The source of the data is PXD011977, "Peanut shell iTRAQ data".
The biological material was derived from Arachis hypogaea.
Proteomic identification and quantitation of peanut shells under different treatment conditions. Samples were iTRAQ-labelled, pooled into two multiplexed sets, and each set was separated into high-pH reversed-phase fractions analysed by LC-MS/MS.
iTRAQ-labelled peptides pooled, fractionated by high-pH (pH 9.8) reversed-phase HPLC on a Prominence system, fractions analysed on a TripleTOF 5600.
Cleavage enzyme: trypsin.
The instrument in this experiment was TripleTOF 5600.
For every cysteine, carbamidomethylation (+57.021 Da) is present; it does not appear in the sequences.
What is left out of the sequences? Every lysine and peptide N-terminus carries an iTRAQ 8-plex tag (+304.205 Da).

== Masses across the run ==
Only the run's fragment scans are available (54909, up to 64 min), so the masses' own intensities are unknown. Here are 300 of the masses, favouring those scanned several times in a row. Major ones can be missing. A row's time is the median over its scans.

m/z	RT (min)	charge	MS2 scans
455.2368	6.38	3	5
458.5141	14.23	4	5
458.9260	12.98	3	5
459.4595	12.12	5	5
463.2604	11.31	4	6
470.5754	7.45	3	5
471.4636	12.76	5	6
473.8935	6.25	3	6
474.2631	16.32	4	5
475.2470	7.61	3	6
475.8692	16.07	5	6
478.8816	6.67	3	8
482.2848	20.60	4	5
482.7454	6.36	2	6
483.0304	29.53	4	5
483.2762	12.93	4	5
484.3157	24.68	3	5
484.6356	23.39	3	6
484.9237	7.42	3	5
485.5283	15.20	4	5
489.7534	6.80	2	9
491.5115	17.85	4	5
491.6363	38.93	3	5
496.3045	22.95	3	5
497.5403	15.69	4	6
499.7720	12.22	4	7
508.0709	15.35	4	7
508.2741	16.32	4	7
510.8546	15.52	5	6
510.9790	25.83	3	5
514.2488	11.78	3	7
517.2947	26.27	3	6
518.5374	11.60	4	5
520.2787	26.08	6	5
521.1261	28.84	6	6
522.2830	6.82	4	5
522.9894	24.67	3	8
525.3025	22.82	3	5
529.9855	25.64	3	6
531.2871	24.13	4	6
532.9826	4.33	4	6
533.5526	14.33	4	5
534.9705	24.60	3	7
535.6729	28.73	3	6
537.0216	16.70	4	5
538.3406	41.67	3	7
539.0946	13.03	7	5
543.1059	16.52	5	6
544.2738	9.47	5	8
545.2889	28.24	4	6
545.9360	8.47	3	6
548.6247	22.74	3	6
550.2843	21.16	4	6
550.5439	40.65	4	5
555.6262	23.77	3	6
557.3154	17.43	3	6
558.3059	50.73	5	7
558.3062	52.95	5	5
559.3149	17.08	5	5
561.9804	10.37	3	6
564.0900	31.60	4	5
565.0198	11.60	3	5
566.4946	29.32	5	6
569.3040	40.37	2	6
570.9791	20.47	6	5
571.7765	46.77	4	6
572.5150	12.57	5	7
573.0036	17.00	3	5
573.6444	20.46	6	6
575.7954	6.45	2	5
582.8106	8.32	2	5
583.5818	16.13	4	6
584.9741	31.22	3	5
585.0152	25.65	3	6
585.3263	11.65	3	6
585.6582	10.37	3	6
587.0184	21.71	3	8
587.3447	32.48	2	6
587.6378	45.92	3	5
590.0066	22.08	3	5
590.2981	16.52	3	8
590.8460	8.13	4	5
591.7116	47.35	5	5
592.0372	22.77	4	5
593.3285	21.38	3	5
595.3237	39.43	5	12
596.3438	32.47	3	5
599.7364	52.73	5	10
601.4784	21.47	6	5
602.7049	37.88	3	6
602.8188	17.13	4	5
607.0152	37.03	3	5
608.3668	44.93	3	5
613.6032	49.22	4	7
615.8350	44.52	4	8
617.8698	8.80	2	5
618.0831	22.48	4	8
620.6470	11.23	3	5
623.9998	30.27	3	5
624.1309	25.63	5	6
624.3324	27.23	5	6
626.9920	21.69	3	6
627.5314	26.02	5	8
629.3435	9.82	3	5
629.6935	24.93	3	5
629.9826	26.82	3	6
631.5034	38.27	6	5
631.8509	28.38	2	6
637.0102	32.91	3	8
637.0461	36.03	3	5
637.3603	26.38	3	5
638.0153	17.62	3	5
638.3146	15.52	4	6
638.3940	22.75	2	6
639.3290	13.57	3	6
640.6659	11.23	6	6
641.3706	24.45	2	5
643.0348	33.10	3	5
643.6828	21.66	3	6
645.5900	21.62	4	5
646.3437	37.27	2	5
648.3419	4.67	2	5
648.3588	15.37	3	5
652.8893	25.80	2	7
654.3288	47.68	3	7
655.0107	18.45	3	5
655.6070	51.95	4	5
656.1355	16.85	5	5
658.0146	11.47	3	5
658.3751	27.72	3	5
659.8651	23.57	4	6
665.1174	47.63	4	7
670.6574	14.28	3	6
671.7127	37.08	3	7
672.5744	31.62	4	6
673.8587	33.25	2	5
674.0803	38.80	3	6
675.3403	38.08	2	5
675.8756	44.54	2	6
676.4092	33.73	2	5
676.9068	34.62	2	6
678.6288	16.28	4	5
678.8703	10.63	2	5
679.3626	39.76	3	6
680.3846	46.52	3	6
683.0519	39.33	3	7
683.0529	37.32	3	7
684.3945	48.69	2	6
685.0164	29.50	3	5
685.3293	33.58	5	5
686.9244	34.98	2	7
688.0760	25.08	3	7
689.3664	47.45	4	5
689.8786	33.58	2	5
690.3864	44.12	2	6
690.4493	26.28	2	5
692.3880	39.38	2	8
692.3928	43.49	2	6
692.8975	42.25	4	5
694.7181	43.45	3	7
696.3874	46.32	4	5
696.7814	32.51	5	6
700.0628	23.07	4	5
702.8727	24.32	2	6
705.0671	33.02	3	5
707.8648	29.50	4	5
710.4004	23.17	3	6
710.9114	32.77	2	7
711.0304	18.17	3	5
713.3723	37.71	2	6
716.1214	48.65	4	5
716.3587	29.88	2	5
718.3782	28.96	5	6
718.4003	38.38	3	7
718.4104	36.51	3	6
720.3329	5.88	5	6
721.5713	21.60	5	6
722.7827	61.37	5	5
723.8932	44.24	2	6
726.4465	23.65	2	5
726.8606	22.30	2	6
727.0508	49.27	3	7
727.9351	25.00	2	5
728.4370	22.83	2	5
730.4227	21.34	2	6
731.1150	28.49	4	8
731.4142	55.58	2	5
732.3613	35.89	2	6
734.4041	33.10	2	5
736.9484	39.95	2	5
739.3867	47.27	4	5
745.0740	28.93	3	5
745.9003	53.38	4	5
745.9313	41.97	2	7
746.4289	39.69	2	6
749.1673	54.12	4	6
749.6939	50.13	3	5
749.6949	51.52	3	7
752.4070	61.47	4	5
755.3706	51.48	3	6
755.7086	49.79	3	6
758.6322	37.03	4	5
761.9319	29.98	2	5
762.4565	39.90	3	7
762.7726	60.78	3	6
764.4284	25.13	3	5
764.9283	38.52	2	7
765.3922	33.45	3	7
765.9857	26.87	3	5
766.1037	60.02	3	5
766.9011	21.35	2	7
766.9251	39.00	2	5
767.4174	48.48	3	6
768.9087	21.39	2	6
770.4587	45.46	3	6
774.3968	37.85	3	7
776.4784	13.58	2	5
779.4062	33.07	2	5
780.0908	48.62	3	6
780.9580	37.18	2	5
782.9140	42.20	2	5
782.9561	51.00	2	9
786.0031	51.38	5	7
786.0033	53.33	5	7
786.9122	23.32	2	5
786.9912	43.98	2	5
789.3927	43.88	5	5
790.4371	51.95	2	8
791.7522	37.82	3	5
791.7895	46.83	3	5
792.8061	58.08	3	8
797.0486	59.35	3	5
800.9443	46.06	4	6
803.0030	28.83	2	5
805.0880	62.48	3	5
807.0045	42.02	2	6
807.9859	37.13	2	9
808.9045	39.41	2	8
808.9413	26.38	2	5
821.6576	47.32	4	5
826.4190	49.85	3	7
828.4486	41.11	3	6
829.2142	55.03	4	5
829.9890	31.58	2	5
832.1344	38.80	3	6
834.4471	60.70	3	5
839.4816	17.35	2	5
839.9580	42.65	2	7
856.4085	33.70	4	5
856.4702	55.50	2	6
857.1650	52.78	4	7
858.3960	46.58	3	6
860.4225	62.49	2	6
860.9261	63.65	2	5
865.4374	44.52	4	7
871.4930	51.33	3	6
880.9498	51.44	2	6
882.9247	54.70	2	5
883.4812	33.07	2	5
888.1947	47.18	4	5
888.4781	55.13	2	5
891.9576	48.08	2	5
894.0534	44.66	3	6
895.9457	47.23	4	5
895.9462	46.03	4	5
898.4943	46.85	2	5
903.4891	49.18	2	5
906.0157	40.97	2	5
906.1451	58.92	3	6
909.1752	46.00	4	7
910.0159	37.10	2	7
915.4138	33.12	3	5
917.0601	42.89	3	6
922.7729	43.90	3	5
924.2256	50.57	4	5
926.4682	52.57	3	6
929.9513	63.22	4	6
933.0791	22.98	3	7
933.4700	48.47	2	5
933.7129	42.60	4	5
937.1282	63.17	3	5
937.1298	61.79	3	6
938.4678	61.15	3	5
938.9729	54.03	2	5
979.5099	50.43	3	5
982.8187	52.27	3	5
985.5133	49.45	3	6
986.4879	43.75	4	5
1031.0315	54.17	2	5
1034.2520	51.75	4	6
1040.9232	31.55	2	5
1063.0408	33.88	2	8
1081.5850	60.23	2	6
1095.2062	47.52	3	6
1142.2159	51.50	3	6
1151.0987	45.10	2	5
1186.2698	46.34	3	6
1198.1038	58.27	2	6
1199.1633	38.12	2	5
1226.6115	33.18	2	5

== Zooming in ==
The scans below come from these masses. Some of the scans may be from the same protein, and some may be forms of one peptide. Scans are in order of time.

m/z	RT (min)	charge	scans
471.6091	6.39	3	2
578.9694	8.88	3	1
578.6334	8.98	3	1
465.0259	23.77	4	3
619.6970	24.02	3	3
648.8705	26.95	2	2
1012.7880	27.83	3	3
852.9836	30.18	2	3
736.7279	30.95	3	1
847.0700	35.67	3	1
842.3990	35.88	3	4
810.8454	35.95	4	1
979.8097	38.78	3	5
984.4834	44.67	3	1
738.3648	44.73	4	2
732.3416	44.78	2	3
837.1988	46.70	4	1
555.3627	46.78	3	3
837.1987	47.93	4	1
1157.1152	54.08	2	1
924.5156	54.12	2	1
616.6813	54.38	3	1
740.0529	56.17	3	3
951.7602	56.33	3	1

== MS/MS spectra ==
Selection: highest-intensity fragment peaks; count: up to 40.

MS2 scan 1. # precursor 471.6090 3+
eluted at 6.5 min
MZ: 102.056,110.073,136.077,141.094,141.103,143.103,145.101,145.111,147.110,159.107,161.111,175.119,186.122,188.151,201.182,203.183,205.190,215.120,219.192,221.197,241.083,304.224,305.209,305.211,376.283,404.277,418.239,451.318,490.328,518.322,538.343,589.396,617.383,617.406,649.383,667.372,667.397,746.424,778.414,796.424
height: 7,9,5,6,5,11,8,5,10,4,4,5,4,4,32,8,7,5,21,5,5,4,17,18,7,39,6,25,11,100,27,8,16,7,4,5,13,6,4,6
Ion assignments: whole tag 305.209, a1 376.283, b1 404.277, y1 451.318, a2 490.328, b2 518.322, y2 538.343, a3 589.396, b3 617.383, y3-18 649.383, y3 667.397, b4 746.424, y4-18 778.414, y4 796.424
Top candidate: VNVEESK [0.90]
From: Co-chaperone protein p23 (Ahy_A06g027034, A0A445CMF2)

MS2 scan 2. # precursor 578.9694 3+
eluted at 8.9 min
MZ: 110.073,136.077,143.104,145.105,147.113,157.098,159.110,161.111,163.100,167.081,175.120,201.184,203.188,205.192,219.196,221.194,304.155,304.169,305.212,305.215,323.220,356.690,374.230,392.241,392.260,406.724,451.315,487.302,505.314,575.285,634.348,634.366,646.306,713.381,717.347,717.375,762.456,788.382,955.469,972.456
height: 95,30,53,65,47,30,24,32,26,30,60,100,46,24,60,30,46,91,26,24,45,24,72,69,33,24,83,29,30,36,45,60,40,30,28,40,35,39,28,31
Ion assignments: y1 175.120, y2 304.155, whole tag 305.212, b1 392.241, b2 505.314, y5 575.285, b3 634.366, y6 646.306, y7 717.347, y8 788.382, y10 972.456
Top candidate: SLEQPSAAAGVDER selected as M+1 [0.98]
From: GrpE protein homolog (Ahy_A08g038343, A0A445BT74)

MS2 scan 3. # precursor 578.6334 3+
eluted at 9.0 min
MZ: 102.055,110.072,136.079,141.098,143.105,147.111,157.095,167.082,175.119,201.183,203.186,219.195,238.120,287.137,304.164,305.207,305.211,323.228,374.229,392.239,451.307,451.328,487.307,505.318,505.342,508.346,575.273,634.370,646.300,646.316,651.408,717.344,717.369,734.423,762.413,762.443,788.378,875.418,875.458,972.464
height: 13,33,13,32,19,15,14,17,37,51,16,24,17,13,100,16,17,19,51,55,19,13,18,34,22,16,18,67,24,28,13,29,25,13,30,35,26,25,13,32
Ion assignments: Imm-E 102.055, int. GV 157.095, y1 175.119, y2-17 287.137, y2 304.164, whole tag 305.211, b1 392.239, y5 575.273, b3 634.370, y6 646.316, y7 717.344, b4 762.443, y8 788.378, y9 875.418, y10 972.464
Top candidate: SLEQPSAAAGVDER [0.99]
From: GrpE protein homolog (Ahy_A08g038343, A0A445BT74)

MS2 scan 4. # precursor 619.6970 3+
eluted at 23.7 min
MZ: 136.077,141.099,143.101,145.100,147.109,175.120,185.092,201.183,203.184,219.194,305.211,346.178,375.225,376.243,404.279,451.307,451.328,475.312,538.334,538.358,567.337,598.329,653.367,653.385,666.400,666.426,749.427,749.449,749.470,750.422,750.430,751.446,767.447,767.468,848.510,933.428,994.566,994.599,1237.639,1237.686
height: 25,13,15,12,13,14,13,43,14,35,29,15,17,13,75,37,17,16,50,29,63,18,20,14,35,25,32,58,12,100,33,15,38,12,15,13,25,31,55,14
Ion assignments: Imm-Y 136.077, whole tag 305.211, b1 404.279, y2 538.358, b2 567.337, y3 653.385, b3 666.400, b4-18 749.449, y4 750.430, b4 767.468, b5-18 848.510, b6 994.599
Top candidate: VYVTVQLPDSK [0.99]
From: Co-chaperone protein p23 (Ahy_A06g027034, A0A445CMF2)

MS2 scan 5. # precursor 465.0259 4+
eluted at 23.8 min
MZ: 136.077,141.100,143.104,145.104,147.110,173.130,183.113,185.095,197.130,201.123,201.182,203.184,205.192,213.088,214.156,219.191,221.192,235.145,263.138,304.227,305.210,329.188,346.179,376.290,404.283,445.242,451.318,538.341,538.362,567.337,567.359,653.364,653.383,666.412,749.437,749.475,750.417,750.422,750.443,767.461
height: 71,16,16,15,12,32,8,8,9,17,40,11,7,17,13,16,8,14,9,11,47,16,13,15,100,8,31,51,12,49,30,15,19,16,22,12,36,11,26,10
Same neutral mass as scan 4, in a different charge state and at about the same time. The peaks in common include that scan's b1, b2, b3, b4, y3 and y4.
Ion assignments: Imm-Y 136.077, int. VT-28 173.130, int. VT-18 183.113, int. VT 201.123, int. PD 213.088, int. YV-28 235.145, int. YV 263.138, whole tag 305.210, a1 376.290, b1 404.283, y1 451.318, y2 538.341, b2 567.337, y3 653.383, b3 666.412, b4-18 749.437, y4 750.422, b4 767.461
Top candidate: VYVTVQLPDSK [0.99]
From: Co-chaperone protein p23 (Ahy_A06g027034, A0A445CMF2)

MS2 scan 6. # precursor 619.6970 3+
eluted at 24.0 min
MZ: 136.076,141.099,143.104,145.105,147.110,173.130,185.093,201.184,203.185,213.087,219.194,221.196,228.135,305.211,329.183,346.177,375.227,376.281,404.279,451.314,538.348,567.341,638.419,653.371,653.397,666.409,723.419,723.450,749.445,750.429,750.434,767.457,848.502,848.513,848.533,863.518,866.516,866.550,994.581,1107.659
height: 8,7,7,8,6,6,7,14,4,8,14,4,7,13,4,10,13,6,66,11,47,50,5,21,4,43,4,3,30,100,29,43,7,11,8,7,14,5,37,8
The same precursor as scan 4 and at about the same time. The peaks in common include that scan's b1, b2, b3, b4, b6, y2, y3 and y4.
Ion assignments: Imm-Y 136.076, int. PD 213.087, whole tag 305.211, a1 376.281, b1 404.279, y1 451.314, y2 538.348, b2 567.341, a3 638.419, y3 653.371, b3 666.409, b4-18 749.445, y4 750.429, b4 767.457, b5-18 848.513, y5 863.518, b5 866.516, b6 994.581, b7 1107.659
Top candidate: VYVTVQLPDSK [0.99]
From: Co-chaperone protein p23 (Ahy_A06g027034, A0A445CMF2)

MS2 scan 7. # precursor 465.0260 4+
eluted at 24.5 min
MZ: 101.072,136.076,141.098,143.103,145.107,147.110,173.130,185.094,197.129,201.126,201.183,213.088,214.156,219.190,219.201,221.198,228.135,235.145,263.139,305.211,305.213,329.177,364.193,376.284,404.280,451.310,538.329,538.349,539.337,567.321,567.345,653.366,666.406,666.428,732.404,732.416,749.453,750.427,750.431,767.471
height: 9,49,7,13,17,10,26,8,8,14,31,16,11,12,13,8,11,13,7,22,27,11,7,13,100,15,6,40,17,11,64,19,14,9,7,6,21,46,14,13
Same precursor as scan 5. Recurring here: scan 5's b1, b2, b3, b4, y1, y2 and y4.
Ion assignments: Imm-Q 101.072, Imm-Y 136.076, int. PD 213.088, int. VQ 228.135, int. YV-28 235.145, int. YV 263.139, whole tag 305.213, a1 376.284, b1 404.280, y1 451.310, y2 538.349, b2 567.345, y3 653.366, b3 666.406, y4-18 732.416, b4-18 749.453, y4 750.431, b4 767.471
Top candidate: VYVTVQLPDSK [0.99]
From: Co-chaperone protein p23 (Ahy_A06g027034, A0A445CMF2)

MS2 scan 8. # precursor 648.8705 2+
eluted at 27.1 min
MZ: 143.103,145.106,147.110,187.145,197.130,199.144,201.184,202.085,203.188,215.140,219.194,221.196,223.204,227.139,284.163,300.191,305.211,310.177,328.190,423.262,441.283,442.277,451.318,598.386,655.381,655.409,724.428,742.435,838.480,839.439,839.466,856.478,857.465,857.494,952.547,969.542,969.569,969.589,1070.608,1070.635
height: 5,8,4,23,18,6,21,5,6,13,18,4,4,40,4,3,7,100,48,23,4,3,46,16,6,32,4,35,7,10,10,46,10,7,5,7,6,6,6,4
Ion assignments: no assignments
Top candidate: unassigned

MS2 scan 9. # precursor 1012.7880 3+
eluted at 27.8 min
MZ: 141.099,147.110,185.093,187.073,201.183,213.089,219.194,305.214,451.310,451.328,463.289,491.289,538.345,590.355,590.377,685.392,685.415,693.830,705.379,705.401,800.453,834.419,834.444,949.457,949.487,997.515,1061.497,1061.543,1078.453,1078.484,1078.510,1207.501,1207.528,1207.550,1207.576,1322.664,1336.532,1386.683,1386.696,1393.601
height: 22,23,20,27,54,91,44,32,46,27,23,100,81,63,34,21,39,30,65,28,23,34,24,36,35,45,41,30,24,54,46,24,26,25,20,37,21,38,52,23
Ion assignments: int. EG 187.073, whole tag 305.214, y1 451.310, a1 463.289, b1 491.289, y2 538.345, b2 590.355, y3 685.415, b3 705.379, y4 800.453, b4 834.419, b5 949.457, y7-64 997.515, y7 1061.543, b6 1078.510, b7 1207.550, y10 1386.683, b9 1393.601
Top candidate: WVDEDEEEGAGEPDLGGM(ox)DFSK [0.99]
From: Co-chaperone protein p23 (Ahy_A06g027034, A0A445CMF2)

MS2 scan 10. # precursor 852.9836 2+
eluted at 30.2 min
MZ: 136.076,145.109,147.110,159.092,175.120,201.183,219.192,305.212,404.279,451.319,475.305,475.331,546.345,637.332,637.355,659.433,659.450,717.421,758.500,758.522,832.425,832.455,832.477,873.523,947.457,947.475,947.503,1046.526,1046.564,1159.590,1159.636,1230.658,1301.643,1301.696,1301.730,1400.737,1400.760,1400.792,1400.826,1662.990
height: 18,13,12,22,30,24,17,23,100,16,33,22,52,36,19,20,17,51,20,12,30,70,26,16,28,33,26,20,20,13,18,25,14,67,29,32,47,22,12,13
Ion assignments: y1 175.120, whole tag 305.212, b1 404.279, b3 546.345, b4 659.433, y7 717.421, b5 758.500, y8 832.455, b6 873.523, y9 947.475, y10 1046.564, y11 1159.636, y12 1230.658, y13 1301.696
Top candidate: VAALVN(deam)DTVGTLAR [0.99]
From: a variant or close relative of Phosphotransferase (Ahy_A03g014503, A0A445DXW4)

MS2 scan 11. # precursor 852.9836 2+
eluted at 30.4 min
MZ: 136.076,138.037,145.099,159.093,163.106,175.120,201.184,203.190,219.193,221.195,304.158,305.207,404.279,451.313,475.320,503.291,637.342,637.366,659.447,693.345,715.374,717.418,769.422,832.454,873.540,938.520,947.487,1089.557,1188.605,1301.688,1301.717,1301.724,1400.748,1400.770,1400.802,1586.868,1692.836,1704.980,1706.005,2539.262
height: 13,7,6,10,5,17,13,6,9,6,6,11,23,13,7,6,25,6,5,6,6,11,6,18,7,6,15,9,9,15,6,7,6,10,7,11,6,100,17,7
The same precursor as scan 10 and at about the same time. Recurring here: that scan's b1, b4, b6, y1, y8, y9 and y13.
Ion assignments: y1 175.120, b1 404.279, b2 475.320, b4 659.447, y8 832.454, b6 873.540, y9 947.487, y13 1301.717, p 1704.980
Top candidate: VAALVN(deam)DTVGTLAR [0.99]
From: a variant or close relative of Phosphotransferase (Ahy_A03g014503, A0A445DXW4)

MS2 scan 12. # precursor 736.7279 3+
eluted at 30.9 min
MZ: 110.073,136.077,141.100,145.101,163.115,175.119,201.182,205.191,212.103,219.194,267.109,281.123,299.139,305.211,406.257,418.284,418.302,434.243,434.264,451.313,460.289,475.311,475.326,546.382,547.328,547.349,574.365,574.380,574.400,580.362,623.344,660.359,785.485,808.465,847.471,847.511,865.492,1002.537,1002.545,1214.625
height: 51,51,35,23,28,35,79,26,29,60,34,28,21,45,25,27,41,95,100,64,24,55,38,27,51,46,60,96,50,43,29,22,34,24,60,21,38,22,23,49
Ion assignments: Imm-H 110.073, Imm-Y 136.077, y1 175.119, whole tag 305.211, a1 406.257, y4 460.289, b2 547.349, y5 623.344, b5 847.471, y7 865.492, y8 1002.537, y10 1214.625
Top candidate: EIVSNFPDHEIYATLR [0.90]
From: GBF-interacting protein 1 N-terminal domain-containing protein (Ahy_B04g069756, A0A444ZDI8)

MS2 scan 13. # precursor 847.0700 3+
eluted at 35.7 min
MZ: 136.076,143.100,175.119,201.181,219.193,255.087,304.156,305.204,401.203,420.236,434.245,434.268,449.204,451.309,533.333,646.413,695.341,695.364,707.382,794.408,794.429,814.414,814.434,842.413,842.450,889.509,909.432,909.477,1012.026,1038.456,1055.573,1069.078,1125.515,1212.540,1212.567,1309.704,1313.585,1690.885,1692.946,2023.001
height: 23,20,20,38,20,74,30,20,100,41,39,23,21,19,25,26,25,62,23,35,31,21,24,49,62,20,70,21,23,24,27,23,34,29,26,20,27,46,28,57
Ion assignments: y1 175.119, b1 420.236, b3 695.364, y6 707.382, y7 794.408, a4 814.434, b4 842.450, y8 909.432, y10 1125.515, y11 1212.540, y12 1313.585
Top candidate: DFQFPSSLTSSEN(deam)SAFVNTR [0.99]
From: SHSP domain-containing protein (Ahy_A03g011527, A0A445DQZ7)

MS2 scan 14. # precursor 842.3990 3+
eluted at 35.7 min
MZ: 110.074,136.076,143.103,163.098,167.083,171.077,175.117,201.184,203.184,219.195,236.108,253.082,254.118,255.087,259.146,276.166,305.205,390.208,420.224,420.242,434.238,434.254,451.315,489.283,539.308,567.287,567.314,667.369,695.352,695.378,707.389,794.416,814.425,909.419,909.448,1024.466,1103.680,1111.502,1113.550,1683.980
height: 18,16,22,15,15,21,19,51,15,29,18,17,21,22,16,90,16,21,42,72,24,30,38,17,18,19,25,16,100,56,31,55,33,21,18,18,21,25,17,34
Ion assignments: y1 175.117, y2 276.166, y3 390.208, b1 420.242, y4 489.283, a2 539.308, b2 567.314, a3 667.369, b3 695.378, y6 707.389, y7 794.416, y8 909.448, y9 1024.466, y10 1111.502, b7 1113.550
Top candidate: DFQFPSSLTSSDN(deam)SAFVNTR [0.99]
From: a variant or close relative of SHSP domain-containing protein (Ahy_A03g011527, A0A445DQZ7)

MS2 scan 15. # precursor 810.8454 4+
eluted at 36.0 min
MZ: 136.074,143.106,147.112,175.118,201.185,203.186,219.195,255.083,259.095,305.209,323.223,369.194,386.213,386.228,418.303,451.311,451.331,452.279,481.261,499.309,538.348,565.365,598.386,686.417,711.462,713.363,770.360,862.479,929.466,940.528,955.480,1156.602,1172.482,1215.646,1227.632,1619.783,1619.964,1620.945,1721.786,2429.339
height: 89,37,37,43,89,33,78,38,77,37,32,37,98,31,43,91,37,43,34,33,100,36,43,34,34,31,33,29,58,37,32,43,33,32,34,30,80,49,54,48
Ion assignments: y1 451.311, b1 452.279, y2 538.348, b4 713.363
Top candidate: FGGM(ox)GM(ox)GDDPMGAMGAMGGMGGMDFSK [0.10]; FGGM(ox)GMGDDPMGAMGAMGGMGGM(ox)DFSK [0.10]; FGGM(ox)GMGDDPMGAMGAMGGM(ox)GGMDFSK [0.05]; other [0.75]
From: Co-chaperone protein p23 (Ahy_A06g027034, A0A445CMF2), if the peptide is right

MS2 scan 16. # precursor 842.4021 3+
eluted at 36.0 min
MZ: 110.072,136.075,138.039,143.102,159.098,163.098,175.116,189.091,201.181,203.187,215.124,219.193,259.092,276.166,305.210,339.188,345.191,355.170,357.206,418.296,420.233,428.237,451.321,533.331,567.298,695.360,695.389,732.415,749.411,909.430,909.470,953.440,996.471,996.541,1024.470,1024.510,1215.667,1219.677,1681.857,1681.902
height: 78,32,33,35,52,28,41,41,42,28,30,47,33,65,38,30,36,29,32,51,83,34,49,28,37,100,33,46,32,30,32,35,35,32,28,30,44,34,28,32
Same precursor as scan 14 and at about the same time. A modification may sit on another residue here, which would move the fragments between the two sites. Shared peaks include scan 14's b1, y1, y2, y8 and y9.
Ion assignments: y1 175.116, y2 276.166, whole tag 305.210, b1 420.233, b2 567.298, b3 695.360, y8 909.430, y9 1024.470
Top candidate: DFQFPSSLTSSDNSAFVN(deam)TR [0.70]; DFQFPSSLTSSDN(deam)SAFVNTR [0.05]; other [0.25]
From: a variant or close relative of SHSP domain-containing protein (Ahy_A03g011527, A0A445DQZ7), if the peptide is right

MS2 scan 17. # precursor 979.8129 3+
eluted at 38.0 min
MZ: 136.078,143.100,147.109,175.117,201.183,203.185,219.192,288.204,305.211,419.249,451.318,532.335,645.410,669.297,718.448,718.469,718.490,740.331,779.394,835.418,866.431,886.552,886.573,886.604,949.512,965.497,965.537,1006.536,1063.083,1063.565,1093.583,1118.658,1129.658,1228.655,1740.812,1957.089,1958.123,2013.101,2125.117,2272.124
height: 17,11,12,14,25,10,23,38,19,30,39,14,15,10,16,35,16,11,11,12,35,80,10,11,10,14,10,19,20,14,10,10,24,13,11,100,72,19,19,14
Ion assignments: no assignments
Top candidate: none found

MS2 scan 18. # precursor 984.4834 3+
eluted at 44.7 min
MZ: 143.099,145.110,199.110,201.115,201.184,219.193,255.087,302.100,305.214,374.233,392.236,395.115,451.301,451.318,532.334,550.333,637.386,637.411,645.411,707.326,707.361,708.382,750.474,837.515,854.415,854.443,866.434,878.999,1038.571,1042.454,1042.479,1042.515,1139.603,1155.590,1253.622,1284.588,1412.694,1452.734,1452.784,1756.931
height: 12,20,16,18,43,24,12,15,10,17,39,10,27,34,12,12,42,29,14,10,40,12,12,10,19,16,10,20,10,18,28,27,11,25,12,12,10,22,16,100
Ion assignments: whole tag 305.214, y1 451.318, a2 550.333, y2 637.386, b3 707.361, y3 750.474, y4 837.515, b4 854.443, y6 1038.571, b6 1042.479, b7 1155.590, b9 1412.694
Top candidate: SWEFMGLEQN(deam)GEVTSNSIWK [0.80]; SWEFMGLEQNGEVTSNSIWK selected as M+1 [0.05]; other [0.15]
From: Subtilisin-like protease SBT5.3 (Ahy_B04g069032, A0A444ZBE7)

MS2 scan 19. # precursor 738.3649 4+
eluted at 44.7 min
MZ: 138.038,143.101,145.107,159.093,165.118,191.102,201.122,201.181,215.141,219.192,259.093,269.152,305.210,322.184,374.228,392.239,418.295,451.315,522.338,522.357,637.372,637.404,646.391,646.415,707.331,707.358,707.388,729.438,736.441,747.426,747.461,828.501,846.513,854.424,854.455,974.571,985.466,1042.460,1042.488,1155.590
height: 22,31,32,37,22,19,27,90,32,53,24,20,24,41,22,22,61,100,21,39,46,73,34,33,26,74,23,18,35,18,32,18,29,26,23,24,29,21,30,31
Ion assignments: Imm-W 159.093, whole tag 305.210, b1 392.239, y1 451.315, y2 637.404, b3 707.358, b4 854.424, b5 985.466, b6 1042.488, b7 1155.590
Top candidate: SWEFMGLEQNGEVTSNSIWK [0.90]
From: Subtilisin-like protease SBT5.3 (Ahy_B04g069032, A0A444ZBE7)

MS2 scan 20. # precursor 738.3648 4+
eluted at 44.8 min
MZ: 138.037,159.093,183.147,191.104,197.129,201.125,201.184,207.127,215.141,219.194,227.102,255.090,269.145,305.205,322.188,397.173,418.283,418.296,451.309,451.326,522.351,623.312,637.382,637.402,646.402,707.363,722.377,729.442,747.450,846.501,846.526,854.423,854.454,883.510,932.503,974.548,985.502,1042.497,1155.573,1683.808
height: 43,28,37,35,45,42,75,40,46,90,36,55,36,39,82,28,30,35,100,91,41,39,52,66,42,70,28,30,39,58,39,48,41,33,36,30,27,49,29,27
Same precursor as scan 19 and at about the same time. The peaks in common include scan 19's b3, b4, b6, b7, y1 and y2.
Ion assignments: Imm-W 159.093, y1 451.326, y2 637.402, b3 707.363, b4 854.423, b6 1042.497, b7 1155.573
Top candidate: SWEFMGLEQNGEVTSNSIWK [0.90]
From: Subtilisin-like protease SBT5.3 (Ahy_B04g069032, A0A444ZBE7)

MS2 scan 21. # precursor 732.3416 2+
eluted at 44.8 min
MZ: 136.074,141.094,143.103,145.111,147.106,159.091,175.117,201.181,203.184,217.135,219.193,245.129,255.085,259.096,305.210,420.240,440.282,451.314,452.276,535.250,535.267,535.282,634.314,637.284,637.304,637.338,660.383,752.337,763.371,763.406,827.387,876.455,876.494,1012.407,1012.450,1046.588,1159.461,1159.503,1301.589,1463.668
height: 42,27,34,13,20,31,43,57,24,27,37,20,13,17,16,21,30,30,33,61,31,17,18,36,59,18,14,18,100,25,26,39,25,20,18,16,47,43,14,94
Ion assignments: Imm-W 159.091, y1 175.117, whole tag 305.210, b1 452.276, y4 637.304, y5 752.337, b4 827.387, y7 1012.407
Top candidate: FMEDWFER [0.99]
From: Neutral ceramidase (Ahy_A07g031091, A0A445C2T4)

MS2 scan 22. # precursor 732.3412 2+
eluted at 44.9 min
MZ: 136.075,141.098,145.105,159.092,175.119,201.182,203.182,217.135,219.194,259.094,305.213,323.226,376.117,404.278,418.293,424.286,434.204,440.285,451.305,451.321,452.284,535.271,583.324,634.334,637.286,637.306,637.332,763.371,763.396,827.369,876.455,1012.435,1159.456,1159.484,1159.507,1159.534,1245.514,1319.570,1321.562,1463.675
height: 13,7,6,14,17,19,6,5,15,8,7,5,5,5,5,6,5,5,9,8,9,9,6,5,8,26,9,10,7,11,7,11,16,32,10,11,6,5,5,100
Same precursor as scan 21 and at about the same time. The peaks in common include scan 21's b1, y1 and y4.
Ion assignments: Imm-W 159.092, y1 175.119, whole tag 305.213, a1 424.286, y3-17 434.204, b1 452.284, b2 583.324, y4 637.306, y7 1012.435
Top candidate: FMEDWFER [0.99]
From: Neutral ceramidase (Ahy_A07g031091, A0A445C2T4)

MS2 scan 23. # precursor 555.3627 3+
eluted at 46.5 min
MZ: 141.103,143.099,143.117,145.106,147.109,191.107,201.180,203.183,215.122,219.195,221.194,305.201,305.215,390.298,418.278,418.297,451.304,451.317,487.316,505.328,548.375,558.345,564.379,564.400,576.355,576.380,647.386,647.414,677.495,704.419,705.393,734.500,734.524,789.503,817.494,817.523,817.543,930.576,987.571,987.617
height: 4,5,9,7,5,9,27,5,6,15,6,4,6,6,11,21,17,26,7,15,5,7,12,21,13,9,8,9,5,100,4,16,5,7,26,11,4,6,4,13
Ion assignments: a1 390.298, b1 418.297, y1 451.317, b2-18 487.316, b2 505.328, a3 548.375, b3-18 558.345, y2 564.400, b3 576.355, b4 647.414, y3 677.495, b5 704.419, y4 734.500, b6 817.523, b7 930.576, b8 987.617
Top candidate: LSAAGILGILK [0.99]
From: Phosphotransferase (Ahy_A03g014503, A0A445DXW4)

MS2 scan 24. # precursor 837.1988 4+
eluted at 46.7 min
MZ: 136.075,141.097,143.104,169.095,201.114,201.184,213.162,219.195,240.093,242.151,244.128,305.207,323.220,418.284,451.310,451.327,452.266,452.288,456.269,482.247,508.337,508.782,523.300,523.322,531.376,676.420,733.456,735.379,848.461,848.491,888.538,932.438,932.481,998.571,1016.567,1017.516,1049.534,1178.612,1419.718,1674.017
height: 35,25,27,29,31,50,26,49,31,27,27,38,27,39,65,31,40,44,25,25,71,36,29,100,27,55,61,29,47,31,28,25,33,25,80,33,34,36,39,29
Ion assignments: int. AP 169.095, int. VL 213.162, int. QL 242.151, int. GVS 244.128, y1 451.310, b1 452.288, y2 508.337, y8(2+) 508.782, b2 523.322, y4 676.420, y5 733.456, y6 848.491, b6-18 932.481, y8 1016.567, b8 1178.612, b10 1419.718
Top candidate: FAPDQSVEQLGVSGVLVLDAPAN(deam)GPAGK [0.90]
From: PDZ domain-containing protein (Ahy_A05g022569, A0A445D108)

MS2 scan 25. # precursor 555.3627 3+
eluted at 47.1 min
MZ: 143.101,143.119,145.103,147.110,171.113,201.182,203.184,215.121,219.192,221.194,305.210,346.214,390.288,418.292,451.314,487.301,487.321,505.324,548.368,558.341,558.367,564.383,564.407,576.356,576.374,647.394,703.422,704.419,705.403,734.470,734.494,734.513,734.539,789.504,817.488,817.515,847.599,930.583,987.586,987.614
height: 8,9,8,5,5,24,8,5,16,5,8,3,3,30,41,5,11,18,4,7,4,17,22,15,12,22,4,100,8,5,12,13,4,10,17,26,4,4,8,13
The same precursor as scan 23. Shared peaks include scan 23's b2, b5, b6, b7, b8, y1, y2 and y4.
Ion assignments: int. GI-28 143.119, int. GI 171.113, whole tag 305.210, b1 418.292, y1 451.314, b2-18 487.321, b2 505.324, a3 548.368, y2 564.407, b3 576.374, b4 647.394, b5 704.419, y4 734.513, b6 817.515, y5 847.599, b7 930.583, b8 987.614
Top candidate: LSAAGILGILK [0.99]
From: Phosphotransferase (Ahy_A03g014503, A0A445DXW4)

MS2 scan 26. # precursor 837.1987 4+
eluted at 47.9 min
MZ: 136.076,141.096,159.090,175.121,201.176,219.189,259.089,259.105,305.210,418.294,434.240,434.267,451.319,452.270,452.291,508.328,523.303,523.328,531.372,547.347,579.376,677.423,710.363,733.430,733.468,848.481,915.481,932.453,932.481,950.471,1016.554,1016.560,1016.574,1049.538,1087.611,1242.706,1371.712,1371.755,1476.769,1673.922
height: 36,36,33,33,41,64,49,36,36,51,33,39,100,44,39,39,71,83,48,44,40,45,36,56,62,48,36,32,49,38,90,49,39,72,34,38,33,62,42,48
Same precursor as scan 24. The peaks in common include that scan's b2, y1, y6 and y8.
Ion assignments: y1 451.319, b2 523.328, y3 579.376, y6 848.481, b6-18 932.481, y8 1016.574, y9 1087.611, b11 1476.769
Top candidate: FAPDQSVEQLGVSGVLVLDAPAN(deam)GPAGK [0.55]; other [0.45]
From: PDZ domain-containing protein (Ahy_A05g022569, A0A445D108), if the peptide is right

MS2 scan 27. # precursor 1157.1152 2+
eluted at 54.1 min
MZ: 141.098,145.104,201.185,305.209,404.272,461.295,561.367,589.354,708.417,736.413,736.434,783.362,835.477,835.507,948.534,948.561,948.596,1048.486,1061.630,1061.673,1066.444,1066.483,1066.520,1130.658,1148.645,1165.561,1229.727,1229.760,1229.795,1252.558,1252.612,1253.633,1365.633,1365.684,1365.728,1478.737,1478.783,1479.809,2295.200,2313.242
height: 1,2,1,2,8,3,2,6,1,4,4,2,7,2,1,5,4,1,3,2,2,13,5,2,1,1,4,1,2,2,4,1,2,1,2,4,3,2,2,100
Ion assignments: b2 461.295, a3 561.367, b3 589.354, b4 736.434, b5 835.507, b6 948.596, y10-18 1048.486, b7 1061.673, y10 1066.483, p-17(2+) 1148.645, y11 1165.561, b9-18 1229.760, y12 1252.612, y13 1365.684, y14 1478.783
Top candidate: VGQFVILSVPGEFTTMAGR [0.90]
From: Neutral ceramidase (Ahy_A07g031091, A0A445C2T4)

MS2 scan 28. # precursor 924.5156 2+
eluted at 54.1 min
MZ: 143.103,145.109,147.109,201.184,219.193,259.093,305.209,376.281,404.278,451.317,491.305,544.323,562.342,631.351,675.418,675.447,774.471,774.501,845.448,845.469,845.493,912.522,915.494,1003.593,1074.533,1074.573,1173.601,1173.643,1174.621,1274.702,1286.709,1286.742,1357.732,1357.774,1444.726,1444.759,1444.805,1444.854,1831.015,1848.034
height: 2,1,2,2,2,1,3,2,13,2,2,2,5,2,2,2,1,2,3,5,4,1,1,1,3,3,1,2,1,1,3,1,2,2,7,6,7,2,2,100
Ion assignments: a1 376.281, b1 404.278, b2 491.305, b3 562.342, y7 631.351, b4 675.447, b5 774.501, y9 845.493, y11 1074.573, y12 1173.643, b10 1274.702, y13 1286.709, y14 1357.732, b11-18 1357.774, y15 1444.759, p 1848.034
Top candidate: VSALVNDTIGTLAGGR [0.99]
From: Phosphotransferase (Ahy_A03g014503, A0A445DXW4)

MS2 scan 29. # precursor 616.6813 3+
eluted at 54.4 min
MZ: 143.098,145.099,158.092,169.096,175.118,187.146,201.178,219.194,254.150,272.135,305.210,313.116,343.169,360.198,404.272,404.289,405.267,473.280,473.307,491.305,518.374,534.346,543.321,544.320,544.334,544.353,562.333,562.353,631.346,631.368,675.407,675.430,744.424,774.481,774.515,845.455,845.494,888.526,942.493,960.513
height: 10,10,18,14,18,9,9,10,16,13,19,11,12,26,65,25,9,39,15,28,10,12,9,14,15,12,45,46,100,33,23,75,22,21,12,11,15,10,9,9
Same neutral mass as scan 28, at another charge and at about the same time. The peaks in common include that scan's b1, b2, b3, b5, y7 and y9.
Ion assignments: y1-17 158.092, y1 175.118, y3-17 272.135, whole tag 305.210, y4-17 343.169, y4 360.198, b1 404.289, y5 473.280, b2-18 473.307, b2 491.305, a3 534.346, b3-18 544.334, b3 562.353, y7 631.346, b4 675.430, y8 744.424, b5 774.515, y9 845.494, y10-18 942.493, y10 960.513
Top candidate: VSALVNDTIGTLAGGR [0.99]
From: Phosphotransferase (Ahy_A03g014503, A0A445DXW4)

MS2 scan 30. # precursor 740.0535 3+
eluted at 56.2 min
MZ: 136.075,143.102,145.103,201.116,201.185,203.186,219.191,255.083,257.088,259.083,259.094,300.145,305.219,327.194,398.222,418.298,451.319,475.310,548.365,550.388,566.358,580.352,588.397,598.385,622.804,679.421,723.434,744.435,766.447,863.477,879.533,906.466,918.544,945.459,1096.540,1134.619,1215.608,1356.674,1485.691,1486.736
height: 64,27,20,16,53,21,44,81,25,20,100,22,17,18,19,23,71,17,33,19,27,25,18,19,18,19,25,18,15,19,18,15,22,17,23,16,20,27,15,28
Ion assignments: no assignments
Top candidate: no peptide assigned

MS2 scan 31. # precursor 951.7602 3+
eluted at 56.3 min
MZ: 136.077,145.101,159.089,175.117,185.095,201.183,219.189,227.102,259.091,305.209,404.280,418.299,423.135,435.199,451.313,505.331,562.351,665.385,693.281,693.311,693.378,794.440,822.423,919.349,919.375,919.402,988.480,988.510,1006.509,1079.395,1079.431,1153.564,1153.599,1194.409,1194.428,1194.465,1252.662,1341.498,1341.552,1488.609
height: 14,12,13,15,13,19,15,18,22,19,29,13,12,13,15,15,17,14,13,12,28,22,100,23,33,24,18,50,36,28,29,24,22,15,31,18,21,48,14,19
Ion assignments: y1 175.117, int. EP 227.102, int. EE 259.091, whole tag 305.209, b1 404.280, y3 435.199, b2 505.331, b3 562.351, y5 693.281, b4 693.378, b5 822.423, y7 919.375, b7-18 988.510, b7 1006.509, y8 1079.431, b8 1153.599, y9 1194.428, b9 1252.662, y10 1341.498
Top candidate: VTGMEPSFVLFFDCPEEEMER [0.99]
From: UMP-CMP kinase (Ahy_B09g095530, A0A444XF69)

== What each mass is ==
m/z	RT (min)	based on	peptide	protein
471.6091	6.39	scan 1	VNVEESK	Co-chaperone protein p23 (A0A445CMF2)
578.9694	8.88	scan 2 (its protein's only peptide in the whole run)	SLEQPSAAAGVDER selected as M+1	GrpE protein homolog (A0A445BT74) (rests on one peptide)
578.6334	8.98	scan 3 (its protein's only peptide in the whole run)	SLEQPSAAAGVDER	GrpE protein homolog (A0A445BT74) (rests on one peptide)
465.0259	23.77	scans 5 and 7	VYVTVQLPDSK	Co-chaperone protein p23 (A0A445CMF2)
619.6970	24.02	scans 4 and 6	VYVTVQLPDSK	Co-chaperone protein p23 (A0A445CMF2)
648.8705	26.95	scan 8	no label	-
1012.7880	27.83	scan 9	WVDEDEEEGAGEPDLGGM(ox)DFSK	Co-chaperone protein p23 (A0A445CMF2)
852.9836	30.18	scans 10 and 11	VAALVN(deam)DTVGTLAR	a variant or close relative of Phosphotransferase (A0A445DXW4)
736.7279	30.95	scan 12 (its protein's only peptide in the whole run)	EIVSNFPDHEIYATLR	GBF-interacting protein 1 N-terminal domain-containing protein (A0A444ZDI8) (rests on one peptide)
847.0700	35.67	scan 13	DFQFPSSLTSSEN(deam)SAFVNTR	SHSP domain-containing protein (A0A445DQZ7)
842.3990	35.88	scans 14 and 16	DFQFPSSLTSSDN(deam)SAFVNTR	a variant or close relative of SHSP domain-containing protein (A0A445DQZ7)
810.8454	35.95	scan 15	FGGM(ox)GM(ox)GDDPMGAMGAMGGMGGMDFSK (only a guess)	Co-chaperone protein p23 (A0A445CMF2), if the peptide is right
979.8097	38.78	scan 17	no label	-
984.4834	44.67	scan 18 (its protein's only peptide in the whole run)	SWEFMGLEQN(deam)GEVTSNSIWK (uncertain)	Subtilisin-like protease SBT5.3 (A0A444ZBE7) (rests on one peptide)
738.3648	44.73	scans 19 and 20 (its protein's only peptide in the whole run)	SWEFMGLEQNGEVTSNSIWK	Subtilisin-like protease SBT5.3 (A0A444ZBE7) (rests on one peptide)
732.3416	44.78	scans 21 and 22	FMEDWFER	Neutral ceramidase (A0A445C2T4)
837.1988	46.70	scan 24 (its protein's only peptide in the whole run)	FAPDQSVEQLGVSGVLVLDAPAN(deam)GPAGK	PDZ domain-containing protein (A0A445D108) (rests on one peptide)
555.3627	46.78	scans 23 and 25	LSAAGILGILK	Phosphotransferase (A0A445DXW4)
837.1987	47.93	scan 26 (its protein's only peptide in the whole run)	FAPDQSVEQLGVSGVLVLDAPAN(deam)GPAGK (uncertain)	PDZ domain-containing protein (A0A445D108), if the peptide is right (rests on one peptide)
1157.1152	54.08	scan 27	VGQFVILSVPGEFTTMAGR	Neutral ceramidase (A0A445C2T4)
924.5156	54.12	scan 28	VSALVNDTIGTLAGGR	Phosphotransferase (A0A445DXW4)
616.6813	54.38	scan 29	VSALVNDTIGTLAGGR	Phosphotransferase (A0A445DXW4)
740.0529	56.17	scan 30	no label	-
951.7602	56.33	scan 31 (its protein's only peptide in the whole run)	VTGMEPSFVLFFDCPEEEMER	UMP-CMP kinase (A0A444XF69) (rests on one peptide)

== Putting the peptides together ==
- Scans 1, 4, 5, 6, 7 and 9: 3 peptides of Co-chaperone protein p23 (Ahy_A06g027034, A0A445CMF2). These scans cover residues 16-26, 61-67 and 108-129 of its 207 residues. Scan 15 may belong here too.
- Scans 10, 11, 23, 25, 28 and 29: 3 peptides of Phosphotransferase (Ahy_A03g014503, A0A445DXW4) or of its close relatives.
- Scans 13 and 14: 2 peptides of SHSP domain-containing protein (Ahy_A03g011527, A0A445DQZ7) or of its close relatives. Scan 16 may belong here too.
- Scans 21, 22 and 27: 2 peptides of Neutral ceramidase (Ahy_A07g031091, A0A445C2T4). These scans cover residues 262-269 and 527-545 of its 774 residues.